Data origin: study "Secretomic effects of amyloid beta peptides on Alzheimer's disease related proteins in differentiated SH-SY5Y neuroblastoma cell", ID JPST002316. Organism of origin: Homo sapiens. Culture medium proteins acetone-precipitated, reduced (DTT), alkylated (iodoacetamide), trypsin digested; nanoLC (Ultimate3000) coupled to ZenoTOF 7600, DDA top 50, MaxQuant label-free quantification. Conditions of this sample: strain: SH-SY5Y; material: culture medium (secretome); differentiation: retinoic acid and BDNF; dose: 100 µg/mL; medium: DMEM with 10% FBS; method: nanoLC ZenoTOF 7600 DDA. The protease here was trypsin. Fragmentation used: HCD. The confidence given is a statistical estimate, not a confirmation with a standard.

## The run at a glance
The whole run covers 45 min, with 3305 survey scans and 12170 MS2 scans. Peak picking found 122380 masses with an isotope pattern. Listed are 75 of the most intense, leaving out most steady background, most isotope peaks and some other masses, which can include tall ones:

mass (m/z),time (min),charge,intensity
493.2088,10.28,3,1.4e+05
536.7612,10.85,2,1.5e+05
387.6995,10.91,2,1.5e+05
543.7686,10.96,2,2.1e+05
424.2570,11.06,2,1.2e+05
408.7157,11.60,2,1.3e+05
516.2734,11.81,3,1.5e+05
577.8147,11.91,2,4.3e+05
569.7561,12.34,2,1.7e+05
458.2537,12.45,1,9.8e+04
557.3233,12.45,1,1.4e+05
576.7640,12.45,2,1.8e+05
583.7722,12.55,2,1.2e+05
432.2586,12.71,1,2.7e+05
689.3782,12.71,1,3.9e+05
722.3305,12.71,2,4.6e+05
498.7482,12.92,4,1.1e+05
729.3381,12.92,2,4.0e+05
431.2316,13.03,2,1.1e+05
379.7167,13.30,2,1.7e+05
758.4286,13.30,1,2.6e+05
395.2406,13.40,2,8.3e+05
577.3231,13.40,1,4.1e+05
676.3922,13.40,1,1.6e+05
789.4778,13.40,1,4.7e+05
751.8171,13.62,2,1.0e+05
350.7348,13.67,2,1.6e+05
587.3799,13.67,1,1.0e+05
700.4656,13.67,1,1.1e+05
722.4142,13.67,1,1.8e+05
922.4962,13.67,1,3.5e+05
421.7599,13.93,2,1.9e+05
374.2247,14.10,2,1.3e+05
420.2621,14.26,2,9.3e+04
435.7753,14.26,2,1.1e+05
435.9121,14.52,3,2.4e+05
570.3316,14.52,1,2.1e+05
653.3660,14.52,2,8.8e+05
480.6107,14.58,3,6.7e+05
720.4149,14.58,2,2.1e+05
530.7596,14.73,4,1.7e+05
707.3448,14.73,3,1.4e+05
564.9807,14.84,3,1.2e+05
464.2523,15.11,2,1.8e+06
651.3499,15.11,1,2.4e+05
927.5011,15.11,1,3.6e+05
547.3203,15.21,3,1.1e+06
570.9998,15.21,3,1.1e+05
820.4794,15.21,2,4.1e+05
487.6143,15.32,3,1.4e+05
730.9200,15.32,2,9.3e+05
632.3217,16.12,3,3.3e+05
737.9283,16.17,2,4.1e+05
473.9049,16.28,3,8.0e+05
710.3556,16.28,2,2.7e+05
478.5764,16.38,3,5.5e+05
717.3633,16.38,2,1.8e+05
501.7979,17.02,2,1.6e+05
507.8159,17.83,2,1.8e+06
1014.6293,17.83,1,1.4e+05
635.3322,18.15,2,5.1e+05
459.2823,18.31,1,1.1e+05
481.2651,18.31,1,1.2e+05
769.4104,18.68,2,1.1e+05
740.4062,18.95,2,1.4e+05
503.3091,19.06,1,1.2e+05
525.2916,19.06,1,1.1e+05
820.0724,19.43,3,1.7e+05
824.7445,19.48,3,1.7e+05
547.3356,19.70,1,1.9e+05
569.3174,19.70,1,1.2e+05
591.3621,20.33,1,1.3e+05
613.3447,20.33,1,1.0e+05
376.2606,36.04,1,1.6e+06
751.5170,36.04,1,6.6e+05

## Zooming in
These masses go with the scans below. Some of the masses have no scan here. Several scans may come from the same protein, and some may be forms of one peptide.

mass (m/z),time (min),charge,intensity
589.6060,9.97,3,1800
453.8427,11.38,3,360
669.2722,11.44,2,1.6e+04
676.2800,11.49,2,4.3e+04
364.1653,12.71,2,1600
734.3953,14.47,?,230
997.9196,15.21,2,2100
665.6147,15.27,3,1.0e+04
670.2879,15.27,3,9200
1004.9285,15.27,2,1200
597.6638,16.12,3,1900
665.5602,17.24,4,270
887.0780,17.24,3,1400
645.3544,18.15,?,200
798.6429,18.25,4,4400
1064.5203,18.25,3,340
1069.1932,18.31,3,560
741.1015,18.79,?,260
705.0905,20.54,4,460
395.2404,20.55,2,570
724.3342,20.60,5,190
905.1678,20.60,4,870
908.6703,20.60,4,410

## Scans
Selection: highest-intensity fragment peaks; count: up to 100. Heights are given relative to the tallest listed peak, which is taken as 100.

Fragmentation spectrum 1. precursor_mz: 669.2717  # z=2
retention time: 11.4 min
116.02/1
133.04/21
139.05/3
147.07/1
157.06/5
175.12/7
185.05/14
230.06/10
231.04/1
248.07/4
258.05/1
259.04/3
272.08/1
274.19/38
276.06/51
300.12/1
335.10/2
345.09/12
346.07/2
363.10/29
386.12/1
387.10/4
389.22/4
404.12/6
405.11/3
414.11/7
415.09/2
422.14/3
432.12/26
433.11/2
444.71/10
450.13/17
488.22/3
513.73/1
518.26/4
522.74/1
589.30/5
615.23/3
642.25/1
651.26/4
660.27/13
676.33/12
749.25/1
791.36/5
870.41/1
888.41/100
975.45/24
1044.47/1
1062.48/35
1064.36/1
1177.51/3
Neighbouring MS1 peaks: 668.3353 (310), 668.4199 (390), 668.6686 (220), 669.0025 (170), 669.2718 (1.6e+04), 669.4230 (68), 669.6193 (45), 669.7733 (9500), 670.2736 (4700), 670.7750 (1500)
Peaks accounted for:
ion	m/z
a1	133.04
y1	175.12
a2	248.07
b2-H2O	258.05
y2	274.19
b2	276.06
int. SPD	300.12
a3	335.10
b3-H2O	345.09
b3	363.10
y3	389.22
a4	422.14
b4-H2O	432.12
y8 2+	444.71
b4	450.13
y9 2+	488.22
y4	518.26
y10-H2O 2+	522.74
y5	589.30
int. PDSAED	615.23
prec-H2O 2+	660.27
y6	676.33
b7	749.25
y7	791.36
y8-H2O	870.41
y8	888.41
y9	975.45
y10-H2O	1044.47
y10	1062.48
b10	1064.36
y11	1177.51
Shortlist:
* C[Carbamidomethyl]DSSPDSAEDVR [99%]

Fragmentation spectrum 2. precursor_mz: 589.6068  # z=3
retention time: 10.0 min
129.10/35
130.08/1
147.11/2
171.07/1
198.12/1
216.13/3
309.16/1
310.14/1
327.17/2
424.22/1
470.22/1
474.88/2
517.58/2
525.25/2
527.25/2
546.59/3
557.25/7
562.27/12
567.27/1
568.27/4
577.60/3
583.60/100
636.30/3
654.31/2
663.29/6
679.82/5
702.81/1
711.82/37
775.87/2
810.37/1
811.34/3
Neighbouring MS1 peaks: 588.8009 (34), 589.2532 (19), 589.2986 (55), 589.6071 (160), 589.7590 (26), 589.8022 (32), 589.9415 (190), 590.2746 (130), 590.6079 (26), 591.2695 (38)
Peaks accounted for:
ion	m/z
y1-NH3	130.08
y1	147.11
int. PPD	310.14
b3-H2O	327.17
b4-H2O	424.22
y7 2+	470.22
y12 3+	474.88
y13 3+	517.58
y9-CH4SO 2+	525.25
b10-H2O 2+	527.25
y14 3+	546.59
y9 2+	557.25
y4	567.27
prec-CH4SO 3+	568.27
prec-H2O 3+	583.60
b6-H2O	636.30
b6	654.31
y11 2+	663.29
y12-CH4SO 2+	679.82
y12-H2O 2+	702.81
y12 2+	711.82
y13 2+	775.87
b8-H2O	810.37
y6	811.34
Shortlist:
* ESKPPDSSKDEC[Propionamide]M[Oxidation]VK [75%]

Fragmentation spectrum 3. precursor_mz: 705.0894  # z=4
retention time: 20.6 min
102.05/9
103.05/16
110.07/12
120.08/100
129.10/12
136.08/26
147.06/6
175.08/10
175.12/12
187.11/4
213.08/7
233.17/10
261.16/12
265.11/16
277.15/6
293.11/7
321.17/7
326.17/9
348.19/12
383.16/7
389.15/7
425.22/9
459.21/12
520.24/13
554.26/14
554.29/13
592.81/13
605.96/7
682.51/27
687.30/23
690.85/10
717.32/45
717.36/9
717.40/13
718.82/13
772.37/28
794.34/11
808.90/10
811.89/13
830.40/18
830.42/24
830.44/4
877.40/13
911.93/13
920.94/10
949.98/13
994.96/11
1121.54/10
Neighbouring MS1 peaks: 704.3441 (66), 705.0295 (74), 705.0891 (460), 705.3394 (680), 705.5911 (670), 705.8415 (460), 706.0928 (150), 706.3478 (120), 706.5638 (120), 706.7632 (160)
Peaks accounted for: no ion series assigned
Shortlist: unidentified

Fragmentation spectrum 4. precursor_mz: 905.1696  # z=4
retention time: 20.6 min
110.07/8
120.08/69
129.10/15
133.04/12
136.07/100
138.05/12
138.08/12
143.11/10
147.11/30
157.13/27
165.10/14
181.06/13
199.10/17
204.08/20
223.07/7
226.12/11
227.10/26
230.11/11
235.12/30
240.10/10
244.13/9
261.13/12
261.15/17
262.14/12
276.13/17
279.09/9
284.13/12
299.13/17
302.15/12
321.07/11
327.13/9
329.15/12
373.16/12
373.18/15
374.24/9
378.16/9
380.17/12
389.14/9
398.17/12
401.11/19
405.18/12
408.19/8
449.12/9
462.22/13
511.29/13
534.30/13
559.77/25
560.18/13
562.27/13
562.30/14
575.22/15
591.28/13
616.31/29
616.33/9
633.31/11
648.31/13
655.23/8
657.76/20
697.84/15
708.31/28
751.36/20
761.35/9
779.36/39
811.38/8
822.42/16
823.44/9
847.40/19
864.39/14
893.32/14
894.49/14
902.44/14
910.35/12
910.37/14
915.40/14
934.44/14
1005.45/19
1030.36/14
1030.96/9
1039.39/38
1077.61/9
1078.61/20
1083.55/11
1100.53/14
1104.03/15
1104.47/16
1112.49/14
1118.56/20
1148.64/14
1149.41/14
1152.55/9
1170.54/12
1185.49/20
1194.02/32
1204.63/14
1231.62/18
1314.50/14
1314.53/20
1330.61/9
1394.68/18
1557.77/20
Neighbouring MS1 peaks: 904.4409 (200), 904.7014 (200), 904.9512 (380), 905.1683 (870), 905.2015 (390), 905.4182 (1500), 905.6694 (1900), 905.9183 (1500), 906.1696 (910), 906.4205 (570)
Peaks accounted for:
ion	m/z
Imm-F	120.08
Imm-Y	136.07
y1	147.11
b2	235.12
y2-H2O	244.13
y2	262.14
int. YY	327.13
b3-H2O	380.17
int. YYA	398.17
int. FQE	405.18
int. PYF	408.19
y4	462.22
b9 2+	559.77
y9-H2O 2+	575.22
b10 2+	616.31
int. PELLY	616.33
y10 2+	657.76
b11 2+	697.84
b5	708.31
a6	751.36
b6-H2O	761.35
b6	779.36
y7-NH3	893.32
y7	910.35
b8	1005.45
y17 2+	1030.96
y8	1039.39
b9-H2O	1100.53
y18 2+	1112.49
y9-H2O	1149.41
b19 2+	1152.55
y19-NH3 2+	1185.49
y19 2+	1194.02
b10	1231.62
y10	1314.50
b11	1394.68
b12	1557.77
Shortlist:
* HPYFYAPELLYYANKYNGVFQEC[Carbamidomethyl]C[Carbamidomethyl]QAEDK [99%]

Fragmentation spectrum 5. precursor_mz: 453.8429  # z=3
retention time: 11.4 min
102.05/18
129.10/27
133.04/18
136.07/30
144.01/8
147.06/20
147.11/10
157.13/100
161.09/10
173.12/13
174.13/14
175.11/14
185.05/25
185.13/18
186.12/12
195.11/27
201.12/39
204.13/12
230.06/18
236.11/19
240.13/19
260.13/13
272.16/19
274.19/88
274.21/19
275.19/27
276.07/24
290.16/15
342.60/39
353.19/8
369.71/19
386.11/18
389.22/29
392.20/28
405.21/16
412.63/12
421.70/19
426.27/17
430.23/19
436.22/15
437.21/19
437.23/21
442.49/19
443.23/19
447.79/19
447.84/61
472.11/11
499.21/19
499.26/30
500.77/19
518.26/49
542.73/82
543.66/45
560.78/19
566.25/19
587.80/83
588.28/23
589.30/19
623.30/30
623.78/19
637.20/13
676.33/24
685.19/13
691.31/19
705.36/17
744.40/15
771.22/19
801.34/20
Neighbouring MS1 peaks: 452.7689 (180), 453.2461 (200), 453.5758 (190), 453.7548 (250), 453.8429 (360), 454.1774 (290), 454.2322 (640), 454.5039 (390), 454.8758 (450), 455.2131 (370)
Compared with scan 1, this peptide measures about 21.98 Da heavier. Shared peaks include scan 1's b2, y2, y3, y4, y5 and y6. Moved by the same mass, divided by the ion's charge: scan 1's b7 to 771.22, y9 2+ to 499.21.
Peaks accounted for:
ion	m/z
a1	133.04
y3 2+	195.11
y2	274.19
b2	276.07
y3	389.22
prec-H2O 3+	447.84
y9 2+	499.21
y4	518.26
y10 2+	542.73
y5	589.30
y6	676.33
b7	771.22
Shortlist:
* C[Carbamidomethyl]DSSPDSAEDVR with a sodium ion in place of a proton (+21.982 Da); the site is not settled [90%]

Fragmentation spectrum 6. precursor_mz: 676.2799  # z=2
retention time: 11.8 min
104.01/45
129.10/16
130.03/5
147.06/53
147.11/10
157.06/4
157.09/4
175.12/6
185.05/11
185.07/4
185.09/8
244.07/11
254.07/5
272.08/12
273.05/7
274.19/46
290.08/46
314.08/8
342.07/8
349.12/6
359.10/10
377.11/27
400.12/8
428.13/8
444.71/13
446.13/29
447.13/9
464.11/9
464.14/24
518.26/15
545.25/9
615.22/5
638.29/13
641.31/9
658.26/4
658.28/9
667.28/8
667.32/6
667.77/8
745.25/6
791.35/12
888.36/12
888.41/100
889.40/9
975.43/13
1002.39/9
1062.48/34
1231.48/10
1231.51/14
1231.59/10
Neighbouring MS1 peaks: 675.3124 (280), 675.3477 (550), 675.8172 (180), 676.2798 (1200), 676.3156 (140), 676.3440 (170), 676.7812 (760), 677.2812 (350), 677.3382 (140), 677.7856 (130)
Peaks accounted for: no ion series assigned
Shortlist: unidentified

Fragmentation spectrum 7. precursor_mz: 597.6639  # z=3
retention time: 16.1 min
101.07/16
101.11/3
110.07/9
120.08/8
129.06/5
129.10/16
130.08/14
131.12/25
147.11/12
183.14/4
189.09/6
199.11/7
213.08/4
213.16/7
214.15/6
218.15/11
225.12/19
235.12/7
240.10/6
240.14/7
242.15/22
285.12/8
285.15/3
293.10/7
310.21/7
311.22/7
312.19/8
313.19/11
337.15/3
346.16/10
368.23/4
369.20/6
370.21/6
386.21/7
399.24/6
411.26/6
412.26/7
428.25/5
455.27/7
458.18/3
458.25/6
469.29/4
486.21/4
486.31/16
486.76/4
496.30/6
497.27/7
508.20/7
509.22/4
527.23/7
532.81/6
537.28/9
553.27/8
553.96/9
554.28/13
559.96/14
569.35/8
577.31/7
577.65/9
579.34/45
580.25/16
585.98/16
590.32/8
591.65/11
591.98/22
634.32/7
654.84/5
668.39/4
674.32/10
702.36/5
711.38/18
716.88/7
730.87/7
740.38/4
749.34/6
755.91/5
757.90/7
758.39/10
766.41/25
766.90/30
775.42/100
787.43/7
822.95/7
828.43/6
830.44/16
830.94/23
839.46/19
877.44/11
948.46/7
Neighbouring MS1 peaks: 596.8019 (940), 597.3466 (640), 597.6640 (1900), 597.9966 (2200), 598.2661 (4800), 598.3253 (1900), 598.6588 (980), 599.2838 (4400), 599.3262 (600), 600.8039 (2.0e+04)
Peaks accounted for:
ion	m/z
Imm-K	101.11
y1-H2O	129.10
y1	147.11
a2	214.15
y2	218.15
b2-NH3	225.12
b2	242.15
b3	370.21
b8-H2O 2+	486.76
int. QLE[Cation:Na]D	508.20
y14 3+	559.96
y10 2+	579.34
prec-H2O 3+	591.65
prec-NH3 3+	591.98
b5	634.32
y11 2+	654.84
b11 2+	674.32
y12 2+	711.38
b12 2+	730.87
b6	749.34
y13-H2O 2+	766.41
y13-NH3 2+	766.90
y13 2+	775.42
b14 2+	822.95
y14-H2O 2+	830.44
y14-NH3 2+	830.94
y14 2+	839.46
b7	877.44
Shortlist:
* LQQLEDKLNNELLAK and a sodium ion in place of a proton (+21.982 Da), position not fixed by the fragments [90%]

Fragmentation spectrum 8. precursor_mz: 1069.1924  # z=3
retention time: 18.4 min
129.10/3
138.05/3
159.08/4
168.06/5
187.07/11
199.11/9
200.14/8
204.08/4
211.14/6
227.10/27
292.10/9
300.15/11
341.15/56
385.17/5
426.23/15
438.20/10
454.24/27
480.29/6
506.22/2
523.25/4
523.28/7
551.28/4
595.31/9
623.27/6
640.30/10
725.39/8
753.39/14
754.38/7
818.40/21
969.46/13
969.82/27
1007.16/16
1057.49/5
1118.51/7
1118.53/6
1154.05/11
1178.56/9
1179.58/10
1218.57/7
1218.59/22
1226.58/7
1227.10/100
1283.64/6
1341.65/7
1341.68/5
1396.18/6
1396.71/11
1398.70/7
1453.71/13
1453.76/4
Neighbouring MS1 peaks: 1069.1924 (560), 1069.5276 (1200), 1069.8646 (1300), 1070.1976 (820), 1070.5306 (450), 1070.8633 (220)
Peaks accounted for: no ion series assigned
Shortlist: unknown

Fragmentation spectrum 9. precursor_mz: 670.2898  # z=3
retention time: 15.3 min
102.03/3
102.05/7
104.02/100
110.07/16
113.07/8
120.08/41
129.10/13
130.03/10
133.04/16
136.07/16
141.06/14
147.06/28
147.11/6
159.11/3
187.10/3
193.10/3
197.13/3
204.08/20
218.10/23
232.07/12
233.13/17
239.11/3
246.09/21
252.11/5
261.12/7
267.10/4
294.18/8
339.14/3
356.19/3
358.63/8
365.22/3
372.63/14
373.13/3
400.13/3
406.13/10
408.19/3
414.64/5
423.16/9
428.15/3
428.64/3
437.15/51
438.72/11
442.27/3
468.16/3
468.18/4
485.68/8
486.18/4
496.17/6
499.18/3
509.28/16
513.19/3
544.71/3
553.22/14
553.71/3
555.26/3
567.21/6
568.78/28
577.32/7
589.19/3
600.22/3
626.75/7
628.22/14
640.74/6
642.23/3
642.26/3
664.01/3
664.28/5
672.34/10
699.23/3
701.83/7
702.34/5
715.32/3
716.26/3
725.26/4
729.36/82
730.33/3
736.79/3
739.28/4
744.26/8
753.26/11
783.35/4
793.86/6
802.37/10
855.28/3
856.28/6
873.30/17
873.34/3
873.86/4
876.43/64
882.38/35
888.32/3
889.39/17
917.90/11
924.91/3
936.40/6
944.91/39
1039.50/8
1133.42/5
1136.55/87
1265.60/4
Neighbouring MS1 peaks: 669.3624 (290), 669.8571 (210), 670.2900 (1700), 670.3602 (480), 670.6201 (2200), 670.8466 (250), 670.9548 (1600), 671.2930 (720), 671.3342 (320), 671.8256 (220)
Peaks accounted for:
ion	m/z
Imm-H	110.07
Imm-F	120.08
Imm-Y	136.07
a1	147.06
y1	147.11
a2	218.10
b2	246.09
int. NH	252.11
y2	294.18
y7-H2O 2+	356.19
y3	365.22
b6 2+	372.63
b3	406.13
b7-H2O 2+	428.15
b7-NH3 2+	428.64
b7 2+	437.15
y8 2+	438.72
int. SNHE	468.18
b8 2+	485.68
int. C[Carbamidomethyl]SNH	499.18
y5	509.28
b9 2+	567.21
y10 2+	568.78
b5-H2O	589.19
b10 2+	640.74
prec-H2O 3+	664.28
y6	672.34
y12 2+	701.83
int. PYFGYS	715.32
a6	716.26
y7	729.36
b6	744.26
y14-NH3 2+	793.86
y14 2+	802.37
b7-H2O	855.28
b7-NH3	856.28
b7	873.30
y15-NH3 2+	873.86
y8	876.43
y15 2+	882.38
y16 2+	917.90
y9	1039.50
b9	1133.42
y10	1136.55
y11	1265.60
Shortlist:
* C[Propionamide]AC[Carbamidomethyl]SNHEPYFGYSGAFK [90%]

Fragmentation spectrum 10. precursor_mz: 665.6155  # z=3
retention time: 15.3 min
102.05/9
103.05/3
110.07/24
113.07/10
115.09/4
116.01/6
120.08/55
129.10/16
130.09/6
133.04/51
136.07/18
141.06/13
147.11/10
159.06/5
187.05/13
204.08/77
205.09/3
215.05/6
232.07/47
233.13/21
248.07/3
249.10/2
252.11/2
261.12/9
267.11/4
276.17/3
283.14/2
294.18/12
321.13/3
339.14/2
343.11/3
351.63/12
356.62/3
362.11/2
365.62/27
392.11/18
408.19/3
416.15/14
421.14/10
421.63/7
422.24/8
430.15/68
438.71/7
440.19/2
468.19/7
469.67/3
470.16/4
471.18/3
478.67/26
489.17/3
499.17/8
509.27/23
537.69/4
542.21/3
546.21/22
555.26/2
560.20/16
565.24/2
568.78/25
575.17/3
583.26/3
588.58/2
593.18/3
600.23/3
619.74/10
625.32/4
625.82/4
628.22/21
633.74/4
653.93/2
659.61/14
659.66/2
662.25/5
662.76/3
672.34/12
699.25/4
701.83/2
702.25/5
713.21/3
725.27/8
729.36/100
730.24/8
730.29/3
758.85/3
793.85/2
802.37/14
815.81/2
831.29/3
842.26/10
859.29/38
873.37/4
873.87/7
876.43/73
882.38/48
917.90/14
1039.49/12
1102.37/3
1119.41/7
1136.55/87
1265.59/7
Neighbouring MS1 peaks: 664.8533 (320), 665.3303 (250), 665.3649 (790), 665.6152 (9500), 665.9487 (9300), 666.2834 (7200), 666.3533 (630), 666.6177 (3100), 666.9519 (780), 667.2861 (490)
Relative to scan 9, this peptide measures about 14.02 Da lighter. The peaks in common include that scan's y9, y10, y10 2+, y11, y12 2+, y14 2+, y15 2+ and y16 2+. Moved by the same mass, divided by the ion's charge: scan 9's b2 to 232.07, b3 to 392.11, b6 to 730.24, b6 2+ to 365.62, b7 to 859.29.
Peaks accounted for:
ion	m/z
Imm-H	110.07
Imm-F	120.08
y1-NH3	130.09
a1	133.04
Imm-Y	136.07
y1	147.11
a2	204.08
b2	232.07
int. PY-CO	233.13
int. C[Carbamidomethyl]S	248.07
int. HE-H2O	249.10
int. NH	252.11
int. PY	261.12
int. HE	267.11
y2	294.18
int. SNH-H2O	321.13
int. SNH	339.14
b6-H2O 2+	356.62
int. C[Carbamidomethyl]SN	362.11
b6 2+	365.62
b3	392.11
int. PYF	408.19
b7-H2O 2+	421.14
b7-NH3 2+	421.63
y4	422.24
b7 2+	430.15
y8 2+	438.71
int. SNHE	468.19
b8-H2O 2+	469.67
b8-NH3 2+	470.16
b8 2+	478.67
int. C[Carbamidomethyl]SNH	499.17
y5	509.27
b9 2+	560.20
y10 2+	568.78
b5-H2O	575.17
b5	593.18
b10 2+	633.74
prec-H2O 3+	659.61
b11 2+	662.25
y6	672.34
y12 2+	701.83
a6	702.25
b6-NH3	713.21
y7	729.36
b6	730.24
y13 2+	758.85
y14-NH3 2+	793.85
y14 2+	802.37
b14 2+	815.81
a7	831.29
b7-NH3	842.26
b7	859.29
y15-H2O 2+	873.37
y15-NH3 2+	873.87
y8	876.43
y15 2+	882.38
y16 2+	917.90
y9	1039.49
b9-NH3	1102.37
b9	1119.41
y10	1136.55
y11	1265.59
Shortlist:
* C[Carbamidomethyl]AC[Carbamidomethyl]SNHEPYFGYSGAFK [99%]

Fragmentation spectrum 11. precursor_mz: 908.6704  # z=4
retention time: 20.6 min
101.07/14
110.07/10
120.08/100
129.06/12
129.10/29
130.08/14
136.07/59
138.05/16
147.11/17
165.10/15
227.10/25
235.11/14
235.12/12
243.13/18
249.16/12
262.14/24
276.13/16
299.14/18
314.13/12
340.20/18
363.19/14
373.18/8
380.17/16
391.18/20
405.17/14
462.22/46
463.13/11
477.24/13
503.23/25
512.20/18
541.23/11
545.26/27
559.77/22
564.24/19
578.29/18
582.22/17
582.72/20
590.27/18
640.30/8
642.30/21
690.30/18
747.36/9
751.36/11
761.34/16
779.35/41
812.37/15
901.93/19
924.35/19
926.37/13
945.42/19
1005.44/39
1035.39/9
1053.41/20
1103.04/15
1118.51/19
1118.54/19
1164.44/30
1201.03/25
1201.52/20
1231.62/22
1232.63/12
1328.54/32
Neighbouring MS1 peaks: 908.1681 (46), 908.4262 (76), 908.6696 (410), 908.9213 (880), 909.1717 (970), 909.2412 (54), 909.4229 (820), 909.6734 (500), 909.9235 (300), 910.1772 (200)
Compared with scan 4, this peptide measures about 14.00 Da heavier. Shared peaks include scan 4's b2, b6, b8, b9 2+, b10, y2 and y4. Moved by the same mass, divided by the ion's charge: scan 4's y7 to 924.35, y8 to 1053.41, y19 2+ to 1201.03.
Peaks accounted for:
ion	m/z
Imm-Q	101.07
Imm-H	110.07
Imm-F	120.08
y1-NH3	130.08
Imm-Y	136.07
int. PE	227.10
b2	235.11
int. EL	243.13
y2	262.14
b3-H2O	380.17
y3	391.18
y4	462.22
b8 2+	503.23
b4	545.26
b9 2+	559.77
y9-H2O 2+	582.22
y9-NH3 2+	582.72
y5	590.27
b5-H2O	690.30
a6	751.36
b6-H2O	761.34
b6	779.35
y7	924.35
y15 2+	945.42
b8	1005.44
y8-H2O	1035.39
y8	1053.41
b18 2+	1103.04
b9	1118.54
y9-NH3	1164.44
y19 2+	1201.03
b10	1231.62
y10	1328.54
Shortlist:
* HPYFYAPELLYYANKYNGVFQEC[Propionamide]C[Carbamidomethyl]QAEDK [90%]

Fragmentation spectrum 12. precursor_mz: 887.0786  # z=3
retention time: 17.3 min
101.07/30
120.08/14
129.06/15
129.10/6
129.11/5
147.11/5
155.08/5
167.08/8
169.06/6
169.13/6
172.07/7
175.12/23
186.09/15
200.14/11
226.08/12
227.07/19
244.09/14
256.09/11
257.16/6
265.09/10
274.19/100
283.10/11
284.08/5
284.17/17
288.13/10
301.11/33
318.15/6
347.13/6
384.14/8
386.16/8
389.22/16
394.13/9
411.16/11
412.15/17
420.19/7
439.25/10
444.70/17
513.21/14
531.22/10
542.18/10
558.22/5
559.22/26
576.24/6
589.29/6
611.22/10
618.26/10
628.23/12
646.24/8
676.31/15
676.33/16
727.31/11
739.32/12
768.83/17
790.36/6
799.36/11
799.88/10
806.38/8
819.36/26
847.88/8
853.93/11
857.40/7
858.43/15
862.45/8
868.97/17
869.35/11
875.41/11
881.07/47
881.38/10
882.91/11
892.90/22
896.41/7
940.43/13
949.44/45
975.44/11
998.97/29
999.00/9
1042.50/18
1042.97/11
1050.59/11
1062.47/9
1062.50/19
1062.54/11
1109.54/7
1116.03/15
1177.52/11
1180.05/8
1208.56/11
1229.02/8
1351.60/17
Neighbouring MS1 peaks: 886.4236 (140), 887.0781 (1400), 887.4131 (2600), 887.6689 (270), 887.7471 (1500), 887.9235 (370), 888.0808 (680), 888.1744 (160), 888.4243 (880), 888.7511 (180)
Peaks accounted for:
ion	m/z
a1	101.07
Imm-F	120.08
y1-H2O	129.10
Imm-R	129.11
y1	147.11
b2-H2O	226.08
b2-NH3	227.07
b2	244.09
b3-H2O	283.10
b3-NH3	284.08
b3	301.11
b4-H2O	411.16
b4-NH3	412.15
int. GQFS	420.19
b5-H2O	558.22
b5-NH3	559.22
b5	576.24
b6-NH3	646.24
y15 2+	819.36
b8-H2O	857.40
b8	875.41
prec-H2O 3+	881.07
y16 2+	892.90
y17-H2O 2+	940.43
y17 2+	949.44
y18 2+	998.97
y19 2+	1042.50
y20 2+	1116.03
y21 2+	1180.05
y22 2+	1208.56
Shortlist:
* QDGQFSVLFTKCDSSPDSAEDVRK [90%]

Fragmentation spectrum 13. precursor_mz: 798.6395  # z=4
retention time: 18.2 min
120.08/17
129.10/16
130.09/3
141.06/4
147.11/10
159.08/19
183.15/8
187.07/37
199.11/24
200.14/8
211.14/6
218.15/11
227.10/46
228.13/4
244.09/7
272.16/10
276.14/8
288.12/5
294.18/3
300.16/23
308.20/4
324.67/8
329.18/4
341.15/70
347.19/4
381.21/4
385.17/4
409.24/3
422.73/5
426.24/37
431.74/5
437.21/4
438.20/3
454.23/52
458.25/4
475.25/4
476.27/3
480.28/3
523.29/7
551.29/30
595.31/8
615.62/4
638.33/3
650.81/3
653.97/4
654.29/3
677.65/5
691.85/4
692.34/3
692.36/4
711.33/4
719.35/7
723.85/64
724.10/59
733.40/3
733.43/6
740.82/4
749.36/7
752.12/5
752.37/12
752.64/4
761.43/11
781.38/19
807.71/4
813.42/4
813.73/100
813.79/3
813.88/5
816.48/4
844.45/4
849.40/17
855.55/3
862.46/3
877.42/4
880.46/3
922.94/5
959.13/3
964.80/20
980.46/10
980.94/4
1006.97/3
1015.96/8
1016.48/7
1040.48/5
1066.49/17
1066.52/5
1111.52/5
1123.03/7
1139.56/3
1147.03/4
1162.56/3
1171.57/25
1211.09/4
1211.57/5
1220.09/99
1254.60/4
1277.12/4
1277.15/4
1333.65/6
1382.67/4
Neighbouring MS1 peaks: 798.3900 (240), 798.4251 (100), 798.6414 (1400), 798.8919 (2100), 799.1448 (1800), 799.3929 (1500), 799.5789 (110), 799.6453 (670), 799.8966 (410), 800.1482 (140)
Peaks accounted for:
ion	m/z
Imm-F	120.08
y1-NH3	130.09
y1	147.11
a2	159.08
b2	187.07
int. PE-CO	199.11
y2	218.15
int. PE	227.10
int. NL	228.13
a3	272.16
b3	300.16
int. LPP	308.20
y3-H2O	329.18
int. PEN	341.15
y3	347.19
int. PPLT	409.24
int. IPEN	454.23
y4	475.25
int. PENLP	551.29
y15 3+	615.62
y16 3+	653.97
y17 3+	677.65
y11 2+	691.85
y18 3+	711.33
y25 4+	723.85
y25 4+ M+1	724.10
y12 2+	749.36
y6	752.37
y20 3+	781.38
y21 3+	813.73
y13 2+	813.88
y14 2+	849.40
y7-H2O	862.46
y7	880.46
y15 2+	922.94
y25 3+	964.80
y16 2+	980.46
y17-H2O 2+	1006.97
y17 2+	1015.96
y8	1040.48
y18 2+	1066.49
y19 2+	1123.03
y9	1139.56
y20-H2O 2+	1162.56
y20 2+	1171.57
y21-H2O 2+	1211.09
b22-H2O 2+	1211.57
y21 2+	1220.09
y10	1254.60
y23 2+	1333.65
y11	1382.67
Shortlist:
* DAIPENLPPLTADFAEDKDVC[Carbamidomethyl]KNYQEAK [99%]

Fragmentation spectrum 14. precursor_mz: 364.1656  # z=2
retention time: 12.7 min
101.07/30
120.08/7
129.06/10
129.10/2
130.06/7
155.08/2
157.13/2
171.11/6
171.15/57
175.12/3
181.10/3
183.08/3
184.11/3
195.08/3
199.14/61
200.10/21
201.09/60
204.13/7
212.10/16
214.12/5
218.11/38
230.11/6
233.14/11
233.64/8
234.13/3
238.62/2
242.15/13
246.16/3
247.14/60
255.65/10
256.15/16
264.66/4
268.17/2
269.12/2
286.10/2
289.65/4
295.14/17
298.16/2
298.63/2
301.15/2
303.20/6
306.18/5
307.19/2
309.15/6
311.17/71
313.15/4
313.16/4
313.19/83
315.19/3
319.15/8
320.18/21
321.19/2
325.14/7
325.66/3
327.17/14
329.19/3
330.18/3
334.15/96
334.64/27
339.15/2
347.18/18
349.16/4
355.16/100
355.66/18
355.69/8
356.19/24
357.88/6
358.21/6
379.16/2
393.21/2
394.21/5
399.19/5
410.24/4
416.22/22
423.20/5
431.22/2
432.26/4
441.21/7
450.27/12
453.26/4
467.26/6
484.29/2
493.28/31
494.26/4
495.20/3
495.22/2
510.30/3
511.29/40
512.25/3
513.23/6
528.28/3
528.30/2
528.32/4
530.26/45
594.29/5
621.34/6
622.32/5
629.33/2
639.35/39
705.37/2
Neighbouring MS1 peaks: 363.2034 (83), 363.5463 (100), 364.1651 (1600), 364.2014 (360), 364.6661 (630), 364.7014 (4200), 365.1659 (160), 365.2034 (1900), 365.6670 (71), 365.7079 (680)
Peaks accounted for: no ion series assigned
Shortlist: no peptide assigned
Some peaks fit a peptide that may have been co-isolated: VVNPTQA, charge 2, m/z 364.70; its peaks: b2 199.14, y2 218.11, b3 313.19, b4 410.24, y4 416.22, b5 511.29, y5 530.26, y6 629.33, b6 639.35

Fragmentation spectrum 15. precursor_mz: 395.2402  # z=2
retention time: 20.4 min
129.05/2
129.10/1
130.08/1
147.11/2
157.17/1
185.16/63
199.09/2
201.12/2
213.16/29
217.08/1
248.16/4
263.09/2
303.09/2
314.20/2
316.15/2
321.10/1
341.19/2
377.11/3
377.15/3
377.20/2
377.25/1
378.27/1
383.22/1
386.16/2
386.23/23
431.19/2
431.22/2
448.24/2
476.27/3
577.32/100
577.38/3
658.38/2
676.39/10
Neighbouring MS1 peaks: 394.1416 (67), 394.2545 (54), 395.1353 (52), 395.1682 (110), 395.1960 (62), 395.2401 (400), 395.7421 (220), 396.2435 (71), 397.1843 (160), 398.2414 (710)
Peaks accounted for:
ion	m/z
y1-H2O	129.10
y1	147.11
a2	185.16
b2	213.16
y2	248.16
int. VTD	316.15
prec-H2O 2+	386.23
y4	476.27
y5	577.32
y6-H2O	658.38
y6	676.39
Shortlist:
* LVTDLTK [80%]

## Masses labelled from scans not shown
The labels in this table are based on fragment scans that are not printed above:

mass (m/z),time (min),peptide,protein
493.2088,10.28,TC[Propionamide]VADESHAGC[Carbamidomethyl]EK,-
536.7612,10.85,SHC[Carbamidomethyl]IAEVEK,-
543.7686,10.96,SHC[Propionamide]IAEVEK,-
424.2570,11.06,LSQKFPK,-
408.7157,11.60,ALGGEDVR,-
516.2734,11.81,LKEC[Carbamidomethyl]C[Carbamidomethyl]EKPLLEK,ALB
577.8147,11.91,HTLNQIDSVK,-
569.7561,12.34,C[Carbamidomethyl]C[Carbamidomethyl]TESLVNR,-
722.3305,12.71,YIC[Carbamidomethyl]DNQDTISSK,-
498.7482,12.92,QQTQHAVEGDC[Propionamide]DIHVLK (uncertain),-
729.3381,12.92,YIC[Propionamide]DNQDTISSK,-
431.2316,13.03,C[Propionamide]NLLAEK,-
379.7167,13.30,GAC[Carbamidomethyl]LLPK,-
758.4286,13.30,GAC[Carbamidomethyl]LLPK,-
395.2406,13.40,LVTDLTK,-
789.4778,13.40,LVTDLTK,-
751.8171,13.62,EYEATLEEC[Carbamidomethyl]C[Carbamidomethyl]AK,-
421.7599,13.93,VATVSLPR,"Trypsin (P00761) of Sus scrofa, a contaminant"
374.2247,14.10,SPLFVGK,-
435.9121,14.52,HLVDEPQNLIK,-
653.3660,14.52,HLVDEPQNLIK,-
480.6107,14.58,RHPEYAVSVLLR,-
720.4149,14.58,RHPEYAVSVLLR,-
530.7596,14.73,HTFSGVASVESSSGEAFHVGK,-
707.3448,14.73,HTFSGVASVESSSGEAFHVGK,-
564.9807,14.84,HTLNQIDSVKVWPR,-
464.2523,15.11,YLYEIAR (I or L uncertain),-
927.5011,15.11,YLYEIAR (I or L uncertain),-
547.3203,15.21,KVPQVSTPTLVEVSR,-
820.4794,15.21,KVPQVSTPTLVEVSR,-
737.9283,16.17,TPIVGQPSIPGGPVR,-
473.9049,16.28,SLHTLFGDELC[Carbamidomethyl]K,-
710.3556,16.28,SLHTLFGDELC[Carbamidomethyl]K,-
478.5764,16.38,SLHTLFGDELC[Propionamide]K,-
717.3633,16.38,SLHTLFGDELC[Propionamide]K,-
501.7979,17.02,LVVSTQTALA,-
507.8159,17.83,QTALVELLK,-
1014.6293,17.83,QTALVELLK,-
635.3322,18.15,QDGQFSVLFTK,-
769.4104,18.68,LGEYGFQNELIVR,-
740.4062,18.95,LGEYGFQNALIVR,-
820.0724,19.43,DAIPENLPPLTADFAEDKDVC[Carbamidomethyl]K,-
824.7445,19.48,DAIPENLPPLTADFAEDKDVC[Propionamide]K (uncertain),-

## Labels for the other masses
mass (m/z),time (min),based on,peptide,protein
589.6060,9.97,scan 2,ESKPPDSSKDEC[Propionamide]M[Oxidation]VK (uncertain),-
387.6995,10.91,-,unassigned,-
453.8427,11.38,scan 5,C[Carbamidomethyl]DSSPDSAEDVR with a sodium ion in place of a proton (+21.982 Da); the site is not settled,-
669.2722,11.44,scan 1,C[Carbamidomethyl]DSSPDSAEDVR,-
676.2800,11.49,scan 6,unassigned,-
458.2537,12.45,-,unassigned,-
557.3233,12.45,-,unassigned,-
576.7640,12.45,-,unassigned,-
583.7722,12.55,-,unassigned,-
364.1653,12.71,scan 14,unassigned,-
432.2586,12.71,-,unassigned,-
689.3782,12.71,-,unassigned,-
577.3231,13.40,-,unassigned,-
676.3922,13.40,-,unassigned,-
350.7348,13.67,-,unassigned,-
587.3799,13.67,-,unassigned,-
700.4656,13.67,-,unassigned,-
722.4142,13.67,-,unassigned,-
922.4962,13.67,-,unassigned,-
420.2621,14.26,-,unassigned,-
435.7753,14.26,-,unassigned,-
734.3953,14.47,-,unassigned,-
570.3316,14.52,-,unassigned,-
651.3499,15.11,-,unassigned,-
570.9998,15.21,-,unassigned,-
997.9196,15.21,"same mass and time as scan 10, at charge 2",C[Carbamidomethyl]AC[Carbamidomethyl]SNHEPYFGYSGAFK,-
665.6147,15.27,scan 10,C[Carbamidomethyl]AC[Carbamidomethyl]SNHEPYFGYSGAFK,-
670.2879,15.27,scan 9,C[Propionamide]AC[Carbamidomethyl]SNHEPYFGYSGAFK,-
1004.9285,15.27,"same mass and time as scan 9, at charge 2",C[Propionamide]AC[Carbamidomethyl]SNHEPYFGYSGAFK,-
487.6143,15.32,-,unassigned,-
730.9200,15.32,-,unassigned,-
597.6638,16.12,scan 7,LQQLEDKLNNELLAK + a sodium ion in place of a proton (+21.982 Da) (site open),-
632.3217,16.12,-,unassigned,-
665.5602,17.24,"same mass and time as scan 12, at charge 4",QDGQFSVLFTKCDSSPDSAEDVRK,-
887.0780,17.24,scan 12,QDGQFSVLFTKCDSSPDSAEDVRK,-
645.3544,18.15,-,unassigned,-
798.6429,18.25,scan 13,DAIPENLPPLTADFAEDKDVC[Carbamidomethyl]KNYQEAK,-
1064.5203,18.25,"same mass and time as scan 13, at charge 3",DAIPENLPPLTADFAEDKDVC[Carbamidomethyl]KNYQEAK,-
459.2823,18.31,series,"probably a PEG-type polymer or detergent, in a series 44.026 Da apart in neutral mass",-
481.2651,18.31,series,"probably a PEG-type polymer or detergent, in a series 44.026 Da apart in neutral mass",-
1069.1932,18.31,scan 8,unassigned,-
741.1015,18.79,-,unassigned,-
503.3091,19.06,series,"probably a PEG-type polymer or detergent, in a series 44.026 Da apart in neutral mass",-
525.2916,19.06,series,"probably a PEG-type polymer or detergent, in a series 44.026 Da apart in neutral mass",-
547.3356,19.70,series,"probably a PEG-type polymer or detergent, in a series 44.026 Da apart in neutral mass",-
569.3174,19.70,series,"probably a PEG-type polymer or detergent, in a series 44.026 Da apart in neutral mass",-
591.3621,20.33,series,"probably a PEG-type polymer or detergent, in a series 44.026 Da apart in neutral mass",-
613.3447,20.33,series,"probably a PEG-type polymer or detergent, in a series 44.026 Da apart in neutral mass",-
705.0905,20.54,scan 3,unassigned,-
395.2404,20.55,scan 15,LVTDLTK (uncertain),-
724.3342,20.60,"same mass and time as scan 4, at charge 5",HPYFYAPELLYYANKYNGVFQEC[Carbamidomethyl]C[Carbamidomethyl]QAEDK,-
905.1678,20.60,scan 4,HPYFYAPELLYYANKYNGVFQEC[Carbamidomethyl]C[Carbamidomethyl]QAEDK,-
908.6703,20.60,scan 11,HPYFYAPELLYYANKYNGVFQEC[Propionamide]C[Carbamidomethyl]QAEDK,-
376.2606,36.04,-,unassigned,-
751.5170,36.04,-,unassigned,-